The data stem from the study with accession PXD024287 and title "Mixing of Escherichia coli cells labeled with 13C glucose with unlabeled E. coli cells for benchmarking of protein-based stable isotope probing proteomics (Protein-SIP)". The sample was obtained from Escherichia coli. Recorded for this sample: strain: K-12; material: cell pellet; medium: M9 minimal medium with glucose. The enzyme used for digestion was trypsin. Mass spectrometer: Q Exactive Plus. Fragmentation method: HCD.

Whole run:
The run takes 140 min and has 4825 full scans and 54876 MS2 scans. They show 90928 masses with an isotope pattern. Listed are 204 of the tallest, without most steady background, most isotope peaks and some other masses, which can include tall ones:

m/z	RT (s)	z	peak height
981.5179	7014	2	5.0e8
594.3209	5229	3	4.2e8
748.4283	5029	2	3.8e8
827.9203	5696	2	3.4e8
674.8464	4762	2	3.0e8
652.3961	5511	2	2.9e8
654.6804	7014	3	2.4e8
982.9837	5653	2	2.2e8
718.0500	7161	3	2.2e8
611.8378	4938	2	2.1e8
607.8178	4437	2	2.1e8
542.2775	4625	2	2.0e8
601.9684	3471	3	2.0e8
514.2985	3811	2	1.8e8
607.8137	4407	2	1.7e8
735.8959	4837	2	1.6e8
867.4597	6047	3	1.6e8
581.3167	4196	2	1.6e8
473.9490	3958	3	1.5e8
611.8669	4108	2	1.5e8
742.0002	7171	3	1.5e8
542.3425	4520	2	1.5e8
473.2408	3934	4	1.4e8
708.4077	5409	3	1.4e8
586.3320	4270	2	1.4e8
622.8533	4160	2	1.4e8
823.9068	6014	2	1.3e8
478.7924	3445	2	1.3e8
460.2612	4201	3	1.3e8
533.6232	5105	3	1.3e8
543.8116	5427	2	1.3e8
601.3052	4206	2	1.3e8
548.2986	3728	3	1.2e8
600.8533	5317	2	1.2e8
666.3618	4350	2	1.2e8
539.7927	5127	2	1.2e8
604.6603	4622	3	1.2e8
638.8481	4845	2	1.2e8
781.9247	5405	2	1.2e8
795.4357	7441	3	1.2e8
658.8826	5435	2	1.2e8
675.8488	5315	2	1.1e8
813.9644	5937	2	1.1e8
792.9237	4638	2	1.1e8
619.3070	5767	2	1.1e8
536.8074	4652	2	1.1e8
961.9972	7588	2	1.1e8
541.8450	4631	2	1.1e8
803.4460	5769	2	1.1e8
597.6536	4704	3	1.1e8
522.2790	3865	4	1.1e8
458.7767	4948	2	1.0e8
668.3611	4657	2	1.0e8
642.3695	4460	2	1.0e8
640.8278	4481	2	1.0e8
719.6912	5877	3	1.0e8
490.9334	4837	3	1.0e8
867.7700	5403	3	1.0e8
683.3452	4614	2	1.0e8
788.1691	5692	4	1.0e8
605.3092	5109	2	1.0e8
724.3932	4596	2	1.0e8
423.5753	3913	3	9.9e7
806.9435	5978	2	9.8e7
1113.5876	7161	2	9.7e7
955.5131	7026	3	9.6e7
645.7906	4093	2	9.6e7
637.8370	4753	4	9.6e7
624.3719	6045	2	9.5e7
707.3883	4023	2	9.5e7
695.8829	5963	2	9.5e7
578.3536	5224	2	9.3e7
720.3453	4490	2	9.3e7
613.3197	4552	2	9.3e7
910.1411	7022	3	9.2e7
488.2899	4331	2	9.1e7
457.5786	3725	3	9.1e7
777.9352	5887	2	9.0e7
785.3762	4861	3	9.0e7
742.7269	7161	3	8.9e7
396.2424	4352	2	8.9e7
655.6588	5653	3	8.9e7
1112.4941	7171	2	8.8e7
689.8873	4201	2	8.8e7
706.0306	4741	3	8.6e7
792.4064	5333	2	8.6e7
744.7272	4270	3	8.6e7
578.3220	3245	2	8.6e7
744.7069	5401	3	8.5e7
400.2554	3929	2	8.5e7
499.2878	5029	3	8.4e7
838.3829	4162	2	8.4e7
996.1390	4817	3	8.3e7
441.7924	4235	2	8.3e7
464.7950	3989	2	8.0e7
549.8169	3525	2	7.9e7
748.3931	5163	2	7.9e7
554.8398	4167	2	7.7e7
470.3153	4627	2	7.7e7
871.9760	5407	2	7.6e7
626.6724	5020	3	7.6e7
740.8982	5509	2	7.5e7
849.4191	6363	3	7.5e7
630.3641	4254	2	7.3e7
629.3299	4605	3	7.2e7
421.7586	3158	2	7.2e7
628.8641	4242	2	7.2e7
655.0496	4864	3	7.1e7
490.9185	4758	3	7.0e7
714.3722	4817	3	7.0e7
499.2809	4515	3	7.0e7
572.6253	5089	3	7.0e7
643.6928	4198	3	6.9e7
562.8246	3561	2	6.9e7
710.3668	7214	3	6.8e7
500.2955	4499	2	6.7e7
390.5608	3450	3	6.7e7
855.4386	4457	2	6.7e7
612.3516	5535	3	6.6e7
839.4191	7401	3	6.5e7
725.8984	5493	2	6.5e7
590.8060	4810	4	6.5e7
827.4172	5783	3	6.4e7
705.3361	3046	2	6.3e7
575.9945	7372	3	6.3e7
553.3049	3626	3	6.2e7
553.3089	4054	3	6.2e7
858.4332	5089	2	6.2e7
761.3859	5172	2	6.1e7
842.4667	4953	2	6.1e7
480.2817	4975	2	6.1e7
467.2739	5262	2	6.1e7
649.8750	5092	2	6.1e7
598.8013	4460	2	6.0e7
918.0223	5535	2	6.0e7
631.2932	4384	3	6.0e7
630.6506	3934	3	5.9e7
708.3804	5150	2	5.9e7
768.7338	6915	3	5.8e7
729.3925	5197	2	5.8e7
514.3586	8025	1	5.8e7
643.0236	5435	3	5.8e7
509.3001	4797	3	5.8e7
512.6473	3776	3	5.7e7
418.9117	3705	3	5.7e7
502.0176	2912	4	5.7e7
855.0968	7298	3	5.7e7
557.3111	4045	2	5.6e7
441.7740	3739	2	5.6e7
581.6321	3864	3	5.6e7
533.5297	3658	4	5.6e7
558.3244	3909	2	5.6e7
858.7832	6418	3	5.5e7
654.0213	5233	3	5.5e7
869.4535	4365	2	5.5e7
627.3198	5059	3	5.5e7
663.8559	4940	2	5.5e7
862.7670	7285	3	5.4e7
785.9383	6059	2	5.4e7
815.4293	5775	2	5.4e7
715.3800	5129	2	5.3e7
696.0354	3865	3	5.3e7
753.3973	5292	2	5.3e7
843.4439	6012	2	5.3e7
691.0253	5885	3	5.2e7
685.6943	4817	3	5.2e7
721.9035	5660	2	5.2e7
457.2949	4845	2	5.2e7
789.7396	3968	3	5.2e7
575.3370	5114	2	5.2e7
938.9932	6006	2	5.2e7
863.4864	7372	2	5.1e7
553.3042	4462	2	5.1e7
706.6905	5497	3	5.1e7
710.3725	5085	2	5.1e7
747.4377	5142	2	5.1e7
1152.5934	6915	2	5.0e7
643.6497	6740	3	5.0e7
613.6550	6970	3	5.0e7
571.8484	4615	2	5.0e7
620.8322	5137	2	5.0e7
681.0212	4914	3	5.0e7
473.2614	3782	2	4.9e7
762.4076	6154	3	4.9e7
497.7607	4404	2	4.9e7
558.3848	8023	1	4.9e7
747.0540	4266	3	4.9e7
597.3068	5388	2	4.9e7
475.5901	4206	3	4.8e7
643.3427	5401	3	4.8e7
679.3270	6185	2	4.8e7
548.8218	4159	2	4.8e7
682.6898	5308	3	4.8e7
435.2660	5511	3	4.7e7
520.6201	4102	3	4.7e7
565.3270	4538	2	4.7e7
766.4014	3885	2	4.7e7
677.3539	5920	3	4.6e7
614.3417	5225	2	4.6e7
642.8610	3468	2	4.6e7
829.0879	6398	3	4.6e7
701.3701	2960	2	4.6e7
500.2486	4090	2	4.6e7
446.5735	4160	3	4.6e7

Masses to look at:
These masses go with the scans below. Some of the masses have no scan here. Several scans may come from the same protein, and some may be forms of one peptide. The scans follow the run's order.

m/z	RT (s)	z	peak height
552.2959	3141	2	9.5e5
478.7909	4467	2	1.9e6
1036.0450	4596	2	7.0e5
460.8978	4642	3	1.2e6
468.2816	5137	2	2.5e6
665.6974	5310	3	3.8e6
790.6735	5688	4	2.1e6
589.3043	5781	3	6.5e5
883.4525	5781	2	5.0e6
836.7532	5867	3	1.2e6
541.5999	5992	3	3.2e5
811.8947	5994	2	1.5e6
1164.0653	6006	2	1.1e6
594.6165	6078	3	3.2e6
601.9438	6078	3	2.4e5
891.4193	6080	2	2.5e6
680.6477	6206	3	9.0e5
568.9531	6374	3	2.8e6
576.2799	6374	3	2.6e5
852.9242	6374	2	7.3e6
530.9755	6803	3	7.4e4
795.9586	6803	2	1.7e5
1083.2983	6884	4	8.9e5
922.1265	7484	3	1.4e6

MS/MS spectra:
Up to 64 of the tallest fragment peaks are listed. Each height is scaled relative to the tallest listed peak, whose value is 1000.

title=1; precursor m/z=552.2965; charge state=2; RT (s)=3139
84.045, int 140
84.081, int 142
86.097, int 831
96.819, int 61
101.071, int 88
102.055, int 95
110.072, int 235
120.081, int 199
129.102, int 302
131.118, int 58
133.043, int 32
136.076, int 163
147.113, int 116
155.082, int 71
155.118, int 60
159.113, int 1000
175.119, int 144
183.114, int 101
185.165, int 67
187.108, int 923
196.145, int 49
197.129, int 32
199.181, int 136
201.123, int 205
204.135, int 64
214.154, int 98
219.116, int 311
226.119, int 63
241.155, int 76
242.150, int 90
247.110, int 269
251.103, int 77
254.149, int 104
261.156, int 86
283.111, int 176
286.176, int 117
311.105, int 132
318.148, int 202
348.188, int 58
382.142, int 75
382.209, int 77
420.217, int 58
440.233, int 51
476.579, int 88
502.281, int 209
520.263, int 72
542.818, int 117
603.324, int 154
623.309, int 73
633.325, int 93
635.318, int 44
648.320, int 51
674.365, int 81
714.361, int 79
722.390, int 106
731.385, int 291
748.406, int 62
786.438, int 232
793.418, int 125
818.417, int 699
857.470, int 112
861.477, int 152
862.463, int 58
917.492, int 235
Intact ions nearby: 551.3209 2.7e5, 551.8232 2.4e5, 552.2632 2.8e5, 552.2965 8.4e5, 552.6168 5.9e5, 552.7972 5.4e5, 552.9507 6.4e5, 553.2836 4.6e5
Labelled peaks: 175.12 = y1; 502.28 = y4; 603.32 = y5; 674.37 = y6; 731.39 = y7; 818.42 = y8; 917.49 = y9; 187.11 = b2; 286.18 = b3; 714.36 = y7-NH3; 159.11 = a2
Hits:
- SVVSGATPVMR (prob. 0.99)
From: Methionine--tRNA ligase (metG, P00959)
Probably mixed in: M[Oxidation]YAVFQSGGK/2 at m/z 552.26, with 147.11 = y1; 204.14 = y2; 261.16 = y3; 311.11 = b2; 348.19 = y4; 382.14 = b3; 793.42 = y8

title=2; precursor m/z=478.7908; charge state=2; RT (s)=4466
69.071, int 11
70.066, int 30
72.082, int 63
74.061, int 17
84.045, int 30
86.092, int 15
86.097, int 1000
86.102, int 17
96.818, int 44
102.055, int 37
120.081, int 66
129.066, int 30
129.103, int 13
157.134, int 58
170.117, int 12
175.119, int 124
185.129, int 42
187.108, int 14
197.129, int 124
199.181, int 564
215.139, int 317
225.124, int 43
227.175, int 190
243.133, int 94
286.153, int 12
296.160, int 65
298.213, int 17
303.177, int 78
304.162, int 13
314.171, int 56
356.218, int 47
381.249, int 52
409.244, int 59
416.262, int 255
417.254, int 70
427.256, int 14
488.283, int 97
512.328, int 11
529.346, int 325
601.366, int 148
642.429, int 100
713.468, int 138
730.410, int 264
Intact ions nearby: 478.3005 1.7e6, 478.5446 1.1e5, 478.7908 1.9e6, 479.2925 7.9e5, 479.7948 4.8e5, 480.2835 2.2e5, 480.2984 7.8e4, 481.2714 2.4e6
Labelled peaks: 175.12 = y1; 304.16 = y2; 488.28 = y4; 601.37 = y5; 730.41 = y6; 227.18 = b2; 356.22 = b3; 286.15 = y2-H2O; 199.18 = a2; 157.13 = internal LA-CO; 185.13 = internal LA; 215.14 = internal IE-CO; 225.12 = internal IE-H2O; 243.13 = internal IE; 296.16 = internal ELA-H2O; 298.21 = internal LAL; 314.17 = internal ELA; 427.26 = internal IELA; 84.05 = immonium E-H2O; 86.10 = immonium L/I; 102.06 = immonium E
Hits:
- LIELALER (prob. 0.99)
From: D-alanine--D-alanine ligase A (ddlA, P0A6J9)

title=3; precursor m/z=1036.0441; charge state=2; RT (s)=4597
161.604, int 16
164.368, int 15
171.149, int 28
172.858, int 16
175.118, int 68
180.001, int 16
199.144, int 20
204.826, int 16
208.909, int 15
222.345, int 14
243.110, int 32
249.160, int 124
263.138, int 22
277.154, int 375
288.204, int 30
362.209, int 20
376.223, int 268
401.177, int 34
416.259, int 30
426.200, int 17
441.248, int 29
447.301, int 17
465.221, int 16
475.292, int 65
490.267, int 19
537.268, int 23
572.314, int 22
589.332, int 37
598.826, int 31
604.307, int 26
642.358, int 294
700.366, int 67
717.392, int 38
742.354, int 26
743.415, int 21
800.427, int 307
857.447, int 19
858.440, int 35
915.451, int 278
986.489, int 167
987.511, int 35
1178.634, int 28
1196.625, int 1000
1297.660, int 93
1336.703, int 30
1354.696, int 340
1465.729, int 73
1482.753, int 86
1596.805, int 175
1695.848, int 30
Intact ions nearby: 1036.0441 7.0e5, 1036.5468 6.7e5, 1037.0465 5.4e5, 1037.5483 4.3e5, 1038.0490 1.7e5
Labelled peaks: 175.12 = y1; 288.20 = y2; 416.26 = y3; 642.36 = y5; 743.42 = y6; 800.43 = y7; 915.45 = y8; 986.49 = y9; 1196.63 = y11; 598.83 = y11++; 1297.66 = y12; 1354.70 = y13; 1482.75 = y14; 1596.81 = y15; 1695.85 = y16; 277.15 = b2; 376.22 = b3; 475.29 = b4; 589.33 = b5; 717.39 = b6; 1178.63 = y11-H2O; 1336.70 = y13-H2O; 1465.73 = y14-NH3; 572.31 = b5-NH3; 700.37 = b6-NH3; 857.45 = b8-H2O; 858.44 = b8-NH3; 249.16 = a2; 171.15 = internal VV-CO; 199.14 = internal VV; 243.11 = internal NQ; 263.14 = internal YV; 362.21 = internal YVV; 401.18 = internal NQGT; 441.25 = internal VVNQ
Hits:
- IYVVNQGTPLAN[Deamidated]GTPEQIR (prob. 0.99)
From: High-affinity branched-chain amino acid transport ATP-binding protein LivG (livG, P0A9S8)

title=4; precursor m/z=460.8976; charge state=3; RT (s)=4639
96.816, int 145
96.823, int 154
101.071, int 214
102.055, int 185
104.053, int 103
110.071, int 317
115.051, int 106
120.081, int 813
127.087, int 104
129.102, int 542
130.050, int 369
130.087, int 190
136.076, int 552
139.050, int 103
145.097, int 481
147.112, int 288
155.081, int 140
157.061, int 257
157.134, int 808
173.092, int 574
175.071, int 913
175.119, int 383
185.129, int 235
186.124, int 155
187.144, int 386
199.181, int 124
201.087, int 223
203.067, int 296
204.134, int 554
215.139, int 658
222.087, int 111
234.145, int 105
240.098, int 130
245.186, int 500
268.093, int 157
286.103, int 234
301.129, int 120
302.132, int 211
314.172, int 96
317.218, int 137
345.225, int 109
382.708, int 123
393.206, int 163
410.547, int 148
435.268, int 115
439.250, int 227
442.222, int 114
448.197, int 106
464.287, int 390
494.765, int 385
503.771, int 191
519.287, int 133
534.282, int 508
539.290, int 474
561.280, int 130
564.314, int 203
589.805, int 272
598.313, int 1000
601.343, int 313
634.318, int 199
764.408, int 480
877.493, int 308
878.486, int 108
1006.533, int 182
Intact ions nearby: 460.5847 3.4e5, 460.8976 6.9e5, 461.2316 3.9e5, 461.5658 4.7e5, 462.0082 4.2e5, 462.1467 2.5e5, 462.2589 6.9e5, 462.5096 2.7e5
Labelled peaks: 147.11 = y1; 204.13 = y2; 317.22 = y3; 464.29 = y4; 601.34 = y5; 764.41 = y6; 382.71 = y6++; 877.49 = y7; 439.25 = y7++; 1006.53 = y8; 503.77 = y8++; 539.29 = y9++; 203.07 = b2; 129.10 = y1-H2O; 130.09 = y1-NH3; 186.12 = y2-H2O; 494.77 = y8-H2O++; 286.10 = b3-H2O; 175.07 = a2; 145.10 = internal TA-CO; 155.08 = internal TA-H2O; 173.09 = internal TA; 201.09 = internal AE; 301.13 = internal YH; 302.13 = internal TAE; 314.17 = internal AEL; 448.20 = internal YHF; 561.28 = internal LYHF; 102.06 = immonium E; 110.07 = immonium H; 120.08 = immonium F; 136.08 = immonium Y
Hits:
- DSTAELYHFIGK (prob. 0.99)
From: Methionine--tRNA ligase (metG, P00959)

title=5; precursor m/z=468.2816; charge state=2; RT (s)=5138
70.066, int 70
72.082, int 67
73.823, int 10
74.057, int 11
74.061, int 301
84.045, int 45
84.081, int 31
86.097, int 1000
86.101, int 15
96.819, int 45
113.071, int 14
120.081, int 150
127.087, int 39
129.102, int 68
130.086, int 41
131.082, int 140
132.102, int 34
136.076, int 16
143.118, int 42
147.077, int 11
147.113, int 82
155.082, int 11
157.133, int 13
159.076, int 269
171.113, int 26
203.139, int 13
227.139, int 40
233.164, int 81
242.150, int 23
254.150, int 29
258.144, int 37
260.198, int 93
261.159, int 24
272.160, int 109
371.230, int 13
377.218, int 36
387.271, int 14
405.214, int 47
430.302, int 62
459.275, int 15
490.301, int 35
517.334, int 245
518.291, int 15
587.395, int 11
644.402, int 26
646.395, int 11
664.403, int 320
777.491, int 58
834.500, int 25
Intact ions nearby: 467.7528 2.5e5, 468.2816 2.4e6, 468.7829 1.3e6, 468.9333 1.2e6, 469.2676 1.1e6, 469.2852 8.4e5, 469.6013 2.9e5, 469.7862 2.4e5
Labelled peaks: 147.11 = y1; 260.20 = y2; 430.30 = y4; 517.33 = y5; 664.40 = y6; 777.49 = y7; 159.08 = b2; 272.16 = b3; 129.10 = y1-H2O; 130.09 = y1-NH3; 646.40 = y6-H2O; 254.15 = b3-H2O; 74.06 = a1; 131.08 = a2; 459.28 = prec-H2O++; 143.12 = internal GL-CO; 171.11 = internal GL; 233.16 = internal LF-CO; 258.14 = internal SGL; 261.16 = internal LF; 371.23 = internal SGLL; 405.21 = internal GLFS; 84.08 = immonium K-NH3; 86.10 = immonium L/I; 120.08 = immonium F
Hits:
- TGLFSGLLK (prob. 0.99)
From: High-affinity branched-chain amino acid transport ATP-binding protein LivG (livG, P0A9S8)

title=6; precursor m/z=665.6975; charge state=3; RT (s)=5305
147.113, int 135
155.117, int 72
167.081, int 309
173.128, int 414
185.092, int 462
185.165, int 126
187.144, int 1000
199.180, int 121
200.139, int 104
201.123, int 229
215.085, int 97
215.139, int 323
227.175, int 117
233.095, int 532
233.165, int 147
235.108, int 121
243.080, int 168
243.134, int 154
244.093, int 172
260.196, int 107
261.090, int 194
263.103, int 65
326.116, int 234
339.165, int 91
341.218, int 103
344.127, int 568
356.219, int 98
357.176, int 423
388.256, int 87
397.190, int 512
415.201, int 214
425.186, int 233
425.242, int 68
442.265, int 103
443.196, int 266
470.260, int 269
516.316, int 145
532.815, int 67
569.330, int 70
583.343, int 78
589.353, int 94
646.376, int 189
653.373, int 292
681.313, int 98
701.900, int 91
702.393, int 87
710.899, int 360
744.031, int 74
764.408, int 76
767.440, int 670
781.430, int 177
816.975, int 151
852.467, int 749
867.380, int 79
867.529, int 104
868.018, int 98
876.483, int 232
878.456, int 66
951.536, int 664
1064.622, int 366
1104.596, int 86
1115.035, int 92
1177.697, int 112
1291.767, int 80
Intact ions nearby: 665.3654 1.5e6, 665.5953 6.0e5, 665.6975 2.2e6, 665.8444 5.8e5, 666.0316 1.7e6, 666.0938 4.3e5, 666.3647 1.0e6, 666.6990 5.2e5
Labelled peaks: 147.11 = y1; 260.20 = y2; 388.26 = y3; 516.32 = y4; 653.37 = y5; 781.43 = y6; 852.47 = y7; 951.54 = y8; 1064.62 = y9; 532.82 = y9++; 1177.70 = y10; 589.35 = y10++; 646.38 = y11++; 710.90 = y12++; 767.44 = y13++; 816.98 = y14++; 261.09 = b2; 764.41 = y6-NH3; 701.90 = y12-H2O++; 243.08 = b2-H2O; 344.13 = b3-H2O; 443.20 = b4-H2O; 233.10 = a2; 173.13 = internal TV-CO; 199.18 = internal LL-CO; 201.12 = internal TV; 215.14 = internal IE-CO; 227.18 = internal LL; 243.13 = internal IE; 244.09 = internal EN; 339.17 = internal IEN-H2O; 341.22 = internal NLL; 357.18 = internal IEN; 470.26 = internal IENL
Hits:
- EMTVIENLLVAQHQQLK picked at isotope +1 (prob. 0.99)
From: High-affinity branched-chain amino acid transport ATP-binding protein LivG (livG, P0A9S8)

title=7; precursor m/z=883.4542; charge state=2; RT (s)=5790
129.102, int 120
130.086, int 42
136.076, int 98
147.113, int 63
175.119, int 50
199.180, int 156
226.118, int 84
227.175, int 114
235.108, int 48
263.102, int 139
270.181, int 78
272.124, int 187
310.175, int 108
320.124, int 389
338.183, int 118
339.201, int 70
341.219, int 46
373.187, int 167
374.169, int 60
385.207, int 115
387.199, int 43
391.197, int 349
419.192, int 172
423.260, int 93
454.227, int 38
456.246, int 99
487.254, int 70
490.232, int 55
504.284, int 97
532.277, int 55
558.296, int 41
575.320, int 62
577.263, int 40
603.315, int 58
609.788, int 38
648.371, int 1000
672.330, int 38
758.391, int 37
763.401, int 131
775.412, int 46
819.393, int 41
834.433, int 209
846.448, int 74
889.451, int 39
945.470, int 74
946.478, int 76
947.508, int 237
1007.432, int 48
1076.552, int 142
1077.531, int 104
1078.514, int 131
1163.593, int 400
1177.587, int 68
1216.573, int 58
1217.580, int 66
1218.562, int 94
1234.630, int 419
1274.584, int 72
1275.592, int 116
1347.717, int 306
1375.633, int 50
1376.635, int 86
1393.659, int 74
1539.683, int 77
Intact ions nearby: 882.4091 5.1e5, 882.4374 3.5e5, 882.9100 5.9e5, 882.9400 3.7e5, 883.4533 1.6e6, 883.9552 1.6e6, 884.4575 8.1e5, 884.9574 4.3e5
Labelled peaks: 147.11 = y1; 310.18 = y2; 423.26 = y3; 648.37 = y5; 763.40 = y6; 834.43 = y7; 1076.55 = y9; 1163.59 = y10; 1234.63 = y11; 1347.72 = y12; 263.10 = b2; 320.12 = b3; 419.19 = b4; 532.28 = b5; 603.32 = b6; 819.39 = b8; 129.10 = y1-H2O; 130.09 = y1-NH3; 672.33 = b7-H2O; 235.11 = a2; 391.20 = a4; 504.28 = a5; 575.32 = a6; 226.12 = internal PQ; 270.18 = internal GVL; 272.12 = internal DGV; 339.20 = internal PQL; 341.22 = internal GVLA; 385.21 = internal DGVL; 454.23 = internal DPQL; 136.08 = immonium Y
Hits:
- FDGVLASELADPQLYK (prob. 0.99)
From: Methionine--tRNA ligase (metG, P00959)

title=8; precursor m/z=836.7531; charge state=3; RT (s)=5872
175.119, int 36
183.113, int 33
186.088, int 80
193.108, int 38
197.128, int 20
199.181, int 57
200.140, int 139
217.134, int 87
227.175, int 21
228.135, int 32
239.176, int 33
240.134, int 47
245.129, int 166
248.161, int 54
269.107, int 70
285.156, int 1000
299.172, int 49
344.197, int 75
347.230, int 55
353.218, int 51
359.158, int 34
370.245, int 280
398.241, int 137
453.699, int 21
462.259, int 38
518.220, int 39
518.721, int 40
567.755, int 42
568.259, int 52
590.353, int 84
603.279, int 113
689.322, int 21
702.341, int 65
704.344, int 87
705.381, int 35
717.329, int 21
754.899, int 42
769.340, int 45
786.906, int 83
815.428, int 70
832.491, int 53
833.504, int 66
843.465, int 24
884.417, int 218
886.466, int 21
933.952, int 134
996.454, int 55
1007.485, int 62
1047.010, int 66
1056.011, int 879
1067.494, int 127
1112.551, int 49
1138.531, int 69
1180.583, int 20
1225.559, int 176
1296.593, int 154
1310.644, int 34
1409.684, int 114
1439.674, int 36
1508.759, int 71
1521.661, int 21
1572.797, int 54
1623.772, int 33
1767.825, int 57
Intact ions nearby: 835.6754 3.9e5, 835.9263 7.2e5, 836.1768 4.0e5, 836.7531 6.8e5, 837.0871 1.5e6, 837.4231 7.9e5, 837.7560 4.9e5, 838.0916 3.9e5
Labelled peaks: 248.16 = y2; 347.23 = y3; 462.26 = y4; 590.35 = y5; 705.38 = y6; 996.45 = y8; 1067.49 = y9; 1138.53 = y10; 1225.56 = y11; 1296.59 = y12; 1409.68 = y13; 1508.76 = y14; 1623.77 = y15; 1767.83 = y17; 884.42 = y17++; 933.95 = y18++; 1007.49 = y19++; 1056.01 = y20++; 1112.55 = y21++; 285.16 = b3; 398.24 = b4; 1047.01 = y20-H2O++; 370.25 = a4; 186.09 = internal AN; 200.14 = internal NL-CO; 217.13 = internal PF-CO; 228.14 = internal NL; 245.13 = internal PF; 299.17 = internal ANL; 344.20 = internal PFV; 359.16 = internal DKD; 603.28 = internal PFVGSD
Hits:
- VANLPFVGSDVLASAAC[Carbamidomethyl]MDKDVTK (prob. 0.99)
From: D-alanine--D-alanine ligase A (ddlA, P0A6J9)

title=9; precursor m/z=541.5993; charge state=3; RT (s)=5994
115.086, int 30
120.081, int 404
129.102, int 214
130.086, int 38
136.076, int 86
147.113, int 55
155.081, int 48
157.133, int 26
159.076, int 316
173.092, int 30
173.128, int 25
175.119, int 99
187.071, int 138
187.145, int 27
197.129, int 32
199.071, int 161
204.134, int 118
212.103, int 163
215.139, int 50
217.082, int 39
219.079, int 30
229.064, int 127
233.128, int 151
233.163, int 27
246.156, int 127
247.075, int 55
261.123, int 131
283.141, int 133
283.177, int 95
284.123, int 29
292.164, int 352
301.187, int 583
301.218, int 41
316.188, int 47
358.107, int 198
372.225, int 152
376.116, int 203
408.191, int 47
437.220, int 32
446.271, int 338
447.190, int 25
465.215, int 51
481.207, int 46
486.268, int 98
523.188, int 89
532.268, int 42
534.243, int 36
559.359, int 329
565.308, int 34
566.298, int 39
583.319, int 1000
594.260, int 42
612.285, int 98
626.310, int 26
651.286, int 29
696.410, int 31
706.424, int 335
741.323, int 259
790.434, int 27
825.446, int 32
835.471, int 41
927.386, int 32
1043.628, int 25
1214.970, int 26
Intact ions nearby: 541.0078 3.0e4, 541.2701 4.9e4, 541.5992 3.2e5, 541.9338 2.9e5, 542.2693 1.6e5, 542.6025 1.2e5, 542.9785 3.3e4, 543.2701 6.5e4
Labelled peaks: 147.11 = y1; 204.13 = y2; 301.19 = y3; 372.23 = y4; 486.27 = y5; 583.32 = y6; 292.16 = y6++; 696.41 = y7; 825.45 = y8; 187.07 = b2; 284.12 = b3; 447.19 = b4; 594.26 = b5; 927.39 = b8; 129.10 = y1-H2O; 130.09 = y1-NH3; 283.18 = y3-H2O; 566.30 = y6-NH3; 159.08 = a2; 155.08 = internal PG; 212.10 = internal PN; 233.13 = internal PY-CO; 261.12 = internal PY; 283.14 = internal PNA; 408.19 = internal PYF; 465.22 = internal PYFG; 481.21 = internal FGFE; 612.29 = internal PYFGF; 741.32 = internal PYFGFE; 120.08 = immonium F; 136.08 = immonium Y
Hits:
- DAPYFGFEIPNAPGK (prob. 0.99)
From: Methionine--tRNA ligase (metG, P00959)

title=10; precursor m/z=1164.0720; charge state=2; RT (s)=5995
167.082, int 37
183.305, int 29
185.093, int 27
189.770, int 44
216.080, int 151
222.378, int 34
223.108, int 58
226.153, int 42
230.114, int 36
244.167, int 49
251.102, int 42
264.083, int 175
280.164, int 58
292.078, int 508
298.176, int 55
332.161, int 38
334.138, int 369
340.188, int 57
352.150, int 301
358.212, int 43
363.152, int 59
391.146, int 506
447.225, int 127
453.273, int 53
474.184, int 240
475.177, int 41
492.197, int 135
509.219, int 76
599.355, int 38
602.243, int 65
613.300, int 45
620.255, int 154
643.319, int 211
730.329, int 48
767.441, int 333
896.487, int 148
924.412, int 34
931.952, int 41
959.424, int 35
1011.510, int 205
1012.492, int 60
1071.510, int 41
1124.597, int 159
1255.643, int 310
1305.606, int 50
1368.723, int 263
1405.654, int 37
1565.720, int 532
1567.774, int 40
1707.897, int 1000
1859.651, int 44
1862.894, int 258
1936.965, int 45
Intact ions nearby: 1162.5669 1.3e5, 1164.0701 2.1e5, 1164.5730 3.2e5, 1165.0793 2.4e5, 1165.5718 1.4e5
Labelled peaks: 244.17 = y2; 358.21 = y3; 599.36 = y6; 767.44 = y8; 896.49 = y9; 1011.51 = y10; 1124.60 = y11; 1255.64 = y12; 1368.72 = y13; 1707.90 = y16; 292.08 = b2; 391.15 = b3; 492.20 = b4; 620.26 = b5; 959.42 = b8; 474.18 = b4-H2O; 602.24 = b5-H2O; 264.08 = a2; 363.15 = a3; 230.11 = internal TQ; 340.19 = internal PEI; 453.27 = internal PEIL
Hits:
- C[Carbamidomethyl]MVTQPEILMLDEPAAGLNPK (prob. 0.99)
From: High-affinity branched-chain amino acid transport ATP-binding protein LivG (livG, P0A9S8)

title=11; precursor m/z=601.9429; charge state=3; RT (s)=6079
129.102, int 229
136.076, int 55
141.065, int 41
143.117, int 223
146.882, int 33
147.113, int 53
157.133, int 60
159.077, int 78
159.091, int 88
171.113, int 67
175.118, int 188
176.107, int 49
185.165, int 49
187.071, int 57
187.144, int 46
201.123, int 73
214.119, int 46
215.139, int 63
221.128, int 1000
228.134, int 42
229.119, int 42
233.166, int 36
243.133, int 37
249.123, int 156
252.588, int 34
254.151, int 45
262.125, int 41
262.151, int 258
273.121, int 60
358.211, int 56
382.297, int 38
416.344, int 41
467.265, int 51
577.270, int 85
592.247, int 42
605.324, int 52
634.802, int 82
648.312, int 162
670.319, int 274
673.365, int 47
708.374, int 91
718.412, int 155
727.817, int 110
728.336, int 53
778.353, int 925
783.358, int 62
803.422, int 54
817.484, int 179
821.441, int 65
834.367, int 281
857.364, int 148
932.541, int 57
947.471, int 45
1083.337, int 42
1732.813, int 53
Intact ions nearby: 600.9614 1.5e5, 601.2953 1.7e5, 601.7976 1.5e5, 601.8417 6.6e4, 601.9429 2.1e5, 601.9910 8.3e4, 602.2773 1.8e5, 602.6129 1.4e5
Labelled peaks: 175.12 = y1; 262.15 = y2; 577.27 = y4; 648.31 = y5; 834.37 = y7; 947.47 = y8; 634.80 = y11++; 670.32 = y12++; 727.82 = y13++; 778.35 = y14++; 249.12 = b2; 857.36 = b8; 221.13 = a2; 143.12 = internal IG-CO; 159.08 = internal DA-CO; 171.11 = internal IG; 187.07 = internal DA; 159.09 = immonium W
Hits:
- TFTDAAEVIGEAWESR + a sodium ion in place of a proton (+21.982 Da) (site open) (prob. 0.90)
From: Methionine--tRNA ligase (metG, P00959)

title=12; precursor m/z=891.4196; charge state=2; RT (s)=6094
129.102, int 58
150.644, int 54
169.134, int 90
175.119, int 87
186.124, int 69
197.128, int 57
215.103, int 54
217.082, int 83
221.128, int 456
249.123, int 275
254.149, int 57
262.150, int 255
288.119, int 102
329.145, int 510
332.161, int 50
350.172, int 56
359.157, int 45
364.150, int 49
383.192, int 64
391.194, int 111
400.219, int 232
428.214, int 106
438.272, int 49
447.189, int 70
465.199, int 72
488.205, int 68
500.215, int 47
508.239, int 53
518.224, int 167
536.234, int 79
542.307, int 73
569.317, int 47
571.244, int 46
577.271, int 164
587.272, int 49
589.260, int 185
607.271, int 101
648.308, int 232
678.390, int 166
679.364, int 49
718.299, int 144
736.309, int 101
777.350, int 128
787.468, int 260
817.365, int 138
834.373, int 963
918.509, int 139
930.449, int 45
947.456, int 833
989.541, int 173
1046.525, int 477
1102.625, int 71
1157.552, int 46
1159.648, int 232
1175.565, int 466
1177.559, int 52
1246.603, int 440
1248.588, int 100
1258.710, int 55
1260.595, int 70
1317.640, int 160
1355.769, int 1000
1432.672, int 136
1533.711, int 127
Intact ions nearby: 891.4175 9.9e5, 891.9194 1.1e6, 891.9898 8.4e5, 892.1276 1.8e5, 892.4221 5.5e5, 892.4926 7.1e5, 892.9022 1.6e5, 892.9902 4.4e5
Relative to scan 11, the neutral mass is about 21.98 Da lighter. The peaks in common include that scan's b2, y1, y2, y4, y5, y7 and y8.
Labelled peaks: 175.12 = y1; 262.15 = y2; 391.19 = y3; 577.27 = y4; 648.31 = y5; 777.35 = y6; 834.37 = y7; 947.46 = y8; 1046.53 = y9; 1175.57 = y10; 1246.60 = y11; 1317.64 = y12; 1432.67 = y13; 1533.71 = y14; 249.12 = b2; 350.17 = b3; 465.20 = b4; 536.23 = b5; 607.27 = b6; 736.31 = b7; 1157.55 = y10-H2O; 332.16 = b3-H2O; 447.19 = b4-H2O; 518.22 = b5-H2O; 589.26 = b6-H2O; 718.30 = b7-H2O; 817.37 = b8-H2O; 930.45 = b9-H2O; 221.13 = a2; 508.24 = a5; 217.08 = internal TD; 288.12 = internal TDA; 359.16 = internal TDAA; 364.15 = internal FTD
Hits:
- TFTDAAEVIGEAWESR (prob. 0.99)
From: Methionine--tRNA ligase (metG, P00959)

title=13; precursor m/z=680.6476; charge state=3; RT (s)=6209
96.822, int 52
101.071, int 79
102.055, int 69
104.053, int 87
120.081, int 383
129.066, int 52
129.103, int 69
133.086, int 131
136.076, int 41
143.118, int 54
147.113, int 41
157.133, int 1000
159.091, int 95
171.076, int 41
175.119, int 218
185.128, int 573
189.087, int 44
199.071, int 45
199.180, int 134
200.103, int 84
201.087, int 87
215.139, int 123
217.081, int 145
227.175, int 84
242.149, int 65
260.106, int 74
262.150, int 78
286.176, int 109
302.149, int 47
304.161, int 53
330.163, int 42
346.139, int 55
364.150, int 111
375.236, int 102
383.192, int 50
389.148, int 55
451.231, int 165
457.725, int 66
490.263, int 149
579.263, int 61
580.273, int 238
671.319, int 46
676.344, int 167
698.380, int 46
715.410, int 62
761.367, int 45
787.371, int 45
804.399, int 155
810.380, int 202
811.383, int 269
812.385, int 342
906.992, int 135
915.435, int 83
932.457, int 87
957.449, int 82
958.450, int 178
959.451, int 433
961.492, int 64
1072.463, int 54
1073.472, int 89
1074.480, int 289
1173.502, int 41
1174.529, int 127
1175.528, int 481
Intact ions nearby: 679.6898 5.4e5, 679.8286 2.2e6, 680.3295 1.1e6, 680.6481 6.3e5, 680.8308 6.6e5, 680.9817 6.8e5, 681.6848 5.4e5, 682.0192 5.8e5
Labelled peaks: 175.12 = y1; 262.15 = y2; 375.24 = y3; 490.26 = y4; 676.34 = y5; 804.40 = y6; 932.46 = y7; 260.11 = b2; 389.15 = b3; 330.16 = y5-NH3++; 787.37 = y6-NH3; 915.44 = y7-NH3; 457.73 = y7-H2O++; 346.14 = internal FES-H2O; 364.15 = internal FES; 101.07 = immonium Q; 102.06 = immonium E; 104.05 = immonium M; 120.08 = immonium F; 159.09 = immonium W
Hits:
- MQEWFESGLQQWDISR (prob. 0.99)
From: Methionine--tRNA ligase (metG, P00959)
Probably mixed in: ALTDFMVEFER/2 at m/z 679.33, with 185.13 = b2; 286.18 = b3; 304.16 = y2; 451.23 = y3; 580.27 = y4; 810.38 = y6; 957.45 = y7

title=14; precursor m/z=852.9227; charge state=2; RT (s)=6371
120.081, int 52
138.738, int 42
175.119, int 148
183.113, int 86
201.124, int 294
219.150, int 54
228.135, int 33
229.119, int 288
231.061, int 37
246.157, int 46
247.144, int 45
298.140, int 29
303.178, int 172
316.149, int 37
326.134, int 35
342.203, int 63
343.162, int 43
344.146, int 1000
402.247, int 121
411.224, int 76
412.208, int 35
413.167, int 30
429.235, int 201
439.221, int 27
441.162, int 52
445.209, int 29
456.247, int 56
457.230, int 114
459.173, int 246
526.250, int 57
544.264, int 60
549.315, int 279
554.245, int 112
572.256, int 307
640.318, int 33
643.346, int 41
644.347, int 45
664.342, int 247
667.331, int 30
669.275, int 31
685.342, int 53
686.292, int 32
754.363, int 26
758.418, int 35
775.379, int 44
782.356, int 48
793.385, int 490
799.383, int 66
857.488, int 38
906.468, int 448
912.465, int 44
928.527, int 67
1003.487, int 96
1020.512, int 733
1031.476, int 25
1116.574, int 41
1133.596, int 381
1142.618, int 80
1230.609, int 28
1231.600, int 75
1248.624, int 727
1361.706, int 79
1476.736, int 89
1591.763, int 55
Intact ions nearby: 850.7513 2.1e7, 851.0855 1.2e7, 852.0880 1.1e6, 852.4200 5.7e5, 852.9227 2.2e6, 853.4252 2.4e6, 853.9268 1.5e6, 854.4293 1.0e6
Labelled peaks: 175.12 = y1; 303.18 = y2; 402.25 = y3; 549.32 = y4; 664.34 = y5; 793.39 = y6; 906.47 = y7; 1020.51 = y8; 1133.60 = y9; 1248.62 = y10; 1361.71 = y11; 1476.74 = y12; 1591.76 = y13; 229.12 = b2; 344.15 = b3; 457.23 = b4; 572.26 = b5; 685.34 = b6; 799.38 = b7; 912.47 = b8; 775.38 = y6-H2O; 1003.49 = y8-NH3; 1116.57 = y9-NH3; 1230.61 = y10-H2O; 1231.60 = y10-NH3; 326.13 = b3-H2O; 439.22 = b4-H2O; 554.25 = b5-H2O; 667.33 = b6-H2O; 782.36 = b7-NH3; 201.12 = a2; 316.15 = a3; 429.24 = a4; 544.26 = a5; 219.15 = internal FV-CO; 228.14 = internal LN; 231.06 = internal DD; 247.14 = internal FV; 342.20 = internal IDL; 343.16 = internal DLN; 456.25 = internal IDLN; 459.17 = internal DDID; 120.08 = immonium F
Hits:
- IDDIDLNLEDFVQR (prob. 0.99)
From: Methionine--tRNA ligase (metG, P00959)

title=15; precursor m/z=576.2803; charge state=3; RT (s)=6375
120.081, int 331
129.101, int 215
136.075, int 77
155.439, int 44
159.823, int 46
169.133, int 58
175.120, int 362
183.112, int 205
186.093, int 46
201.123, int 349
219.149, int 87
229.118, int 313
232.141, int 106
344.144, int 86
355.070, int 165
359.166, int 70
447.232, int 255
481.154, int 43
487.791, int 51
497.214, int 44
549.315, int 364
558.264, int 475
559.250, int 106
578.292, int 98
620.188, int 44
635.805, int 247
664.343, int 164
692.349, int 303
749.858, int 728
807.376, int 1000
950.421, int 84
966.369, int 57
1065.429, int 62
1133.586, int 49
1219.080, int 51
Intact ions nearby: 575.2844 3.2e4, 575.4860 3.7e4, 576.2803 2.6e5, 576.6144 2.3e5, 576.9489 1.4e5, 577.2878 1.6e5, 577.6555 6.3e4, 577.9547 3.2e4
Relative to scan 14, the neutral mass is about 21.99 Da heavier. Shared peaks include scan 14's b2, b3, y1, y4 and y5.
Labelled peaks: 175.12 = y1; 549.32 = y4; 664.34 = y5; 578.29 = y9++; 635.81 = y10++; 692.35 = y11++; 749.86 = y12++; 807.38 = y13++; 229.12 = b2; 344.14 = b3; 201.12 = a2; 120.08 = immonium F
Hits:
- IDDIDLNLEDFVQR + a sodium ion in place of a proton (+21.982 Da) (site open) (prob. 0.90)
From: Methionine--tRNA ligase (metG, P00959)

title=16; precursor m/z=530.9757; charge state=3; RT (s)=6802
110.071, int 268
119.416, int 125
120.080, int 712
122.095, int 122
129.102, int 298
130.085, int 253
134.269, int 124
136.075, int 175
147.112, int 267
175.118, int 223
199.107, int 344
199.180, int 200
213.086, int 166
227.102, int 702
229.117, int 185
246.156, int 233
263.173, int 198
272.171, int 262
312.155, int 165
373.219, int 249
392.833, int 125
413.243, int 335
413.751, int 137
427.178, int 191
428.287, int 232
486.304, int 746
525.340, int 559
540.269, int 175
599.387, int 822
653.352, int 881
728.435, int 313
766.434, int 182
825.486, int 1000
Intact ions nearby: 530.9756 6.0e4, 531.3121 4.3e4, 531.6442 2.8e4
Labelled peaks: 175.12 = y1; 272.17 = y2; 373.22 = y3; 486.30 = y4; 599.39 = y5; 728.44 = y6; 825.49 = y7; 413.24 = y7++; 540.27 = b5; 653.35 = b6; 766.43 = b7; 199.11 = internal TP; 213.09 = internal PD; 227.10 = internal PE; 229.12 = internal DL; 312.16 = internal PDV
Hits:
- LPDVDLLPELITPR (prob. 0.99)
From: Cysteine desulfurase CsdA (csdA, Q46925)

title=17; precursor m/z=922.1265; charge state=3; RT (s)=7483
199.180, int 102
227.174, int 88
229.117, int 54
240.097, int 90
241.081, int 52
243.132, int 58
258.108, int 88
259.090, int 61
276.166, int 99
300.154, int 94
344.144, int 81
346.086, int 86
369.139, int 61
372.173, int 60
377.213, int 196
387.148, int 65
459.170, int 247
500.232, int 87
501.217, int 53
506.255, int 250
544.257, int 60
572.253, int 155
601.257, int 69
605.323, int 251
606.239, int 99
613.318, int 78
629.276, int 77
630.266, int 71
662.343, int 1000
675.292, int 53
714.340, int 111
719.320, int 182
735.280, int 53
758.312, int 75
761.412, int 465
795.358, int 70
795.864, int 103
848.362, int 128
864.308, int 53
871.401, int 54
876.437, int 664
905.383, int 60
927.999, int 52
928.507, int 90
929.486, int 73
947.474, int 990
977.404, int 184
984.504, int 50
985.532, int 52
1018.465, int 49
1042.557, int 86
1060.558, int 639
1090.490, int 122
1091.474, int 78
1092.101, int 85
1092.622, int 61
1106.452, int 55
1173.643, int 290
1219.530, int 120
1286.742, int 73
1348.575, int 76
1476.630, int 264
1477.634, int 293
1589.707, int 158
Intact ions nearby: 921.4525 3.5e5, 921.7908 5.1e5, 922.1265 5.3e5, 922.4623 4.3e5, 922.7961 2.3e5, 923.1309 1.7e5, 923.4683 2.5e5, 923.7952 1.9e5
Labelled peaks: no ion series assigned
Hits: not identified

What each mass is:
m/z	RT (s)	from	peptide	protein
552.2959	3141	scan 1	SVVSGATPVMR	metG
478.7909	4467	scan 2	LIELALER	ddlA
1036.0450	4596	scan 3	IYVVNQGTPLAN[Deamidated]GTPEQIR	livG
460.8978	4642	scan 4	DSTAELYHFIGK	metG
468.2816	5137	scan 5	TGLFSGLLK	livG
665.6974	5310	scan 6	EMTVIENLLVAQHQQLK picked at isotope +1	livG
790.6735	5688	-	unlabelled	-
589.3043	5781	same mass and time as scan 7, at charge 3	FDGVLASELADPQLYK	metG
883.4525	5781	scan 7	FDGVLASELADPQLYK	metG
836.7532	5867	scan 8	VANLPFVGSDVLASAAC[Carbamidomethyl]MDKDVTK	ddlA
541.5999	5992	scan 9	DAPYFGFEIPNAPGK	metG
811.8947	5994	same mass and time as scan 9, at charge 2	DAPYFGFEIPNAPGK	metG
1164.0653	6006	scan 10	C[Carbamidomethyl]MVTQPEILMLDEPAAGLNPK	livG
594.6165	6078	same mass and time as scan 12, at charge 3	TFTDAAEVIGEAWESR	metG
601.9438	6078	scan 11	TFTDAAEVIGEAWESR plus a sodium ion in place of a proton (+21.982 Da), site not determined	metG
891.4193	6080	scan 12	TFTDAAEVIGEAWESR	metG
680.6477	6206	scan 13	MQEWFESGLQQWDISR	metG
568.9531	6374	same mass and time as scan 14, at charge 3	IDDIDLNLEDFVQR	metG
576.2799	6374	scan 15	IDDIDLNLEDFVQR + a sodium ion in place of a proton (+21.982 Da) (site open)	metG
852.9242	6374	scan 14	IDDIDLNLEDFVQR	metG
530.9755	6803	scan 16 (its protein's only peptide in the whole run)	LPDVDLLPELITPR	csdA (rests on one peptide)
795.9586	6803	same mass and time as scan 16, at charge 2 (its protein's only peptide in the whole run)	LPDVDLLPELITPR	csdA (rests on one peptide)
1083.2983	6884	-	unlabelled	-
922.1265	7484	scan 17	unlabelled	-

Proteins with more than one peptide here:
- Scans 1, 4, 7, 9, 11, 12, 13, 14 and 15: 7 peptides of Methionine--tRNA ligase (metG, P00959). These scans cover residues 176-186, 219-249, 285-296, 368-381 and 405-436 of its 677 residues.
- Scans 2 and 8: 2 peptides of D-alanine--D-alanine ligase A (ddlA, P0A6J9). These scans cover residues 122-145 and 346-353 of its 364 residues.
- Scans 3, 5, 6 and 10: 4 peptides of High-affinity branched-chain amino acid transport ATP-binding protein LivG (livG, P0A9S8). These scans cover residues 94-119, 167-187 and 224-242 of its 255 residues.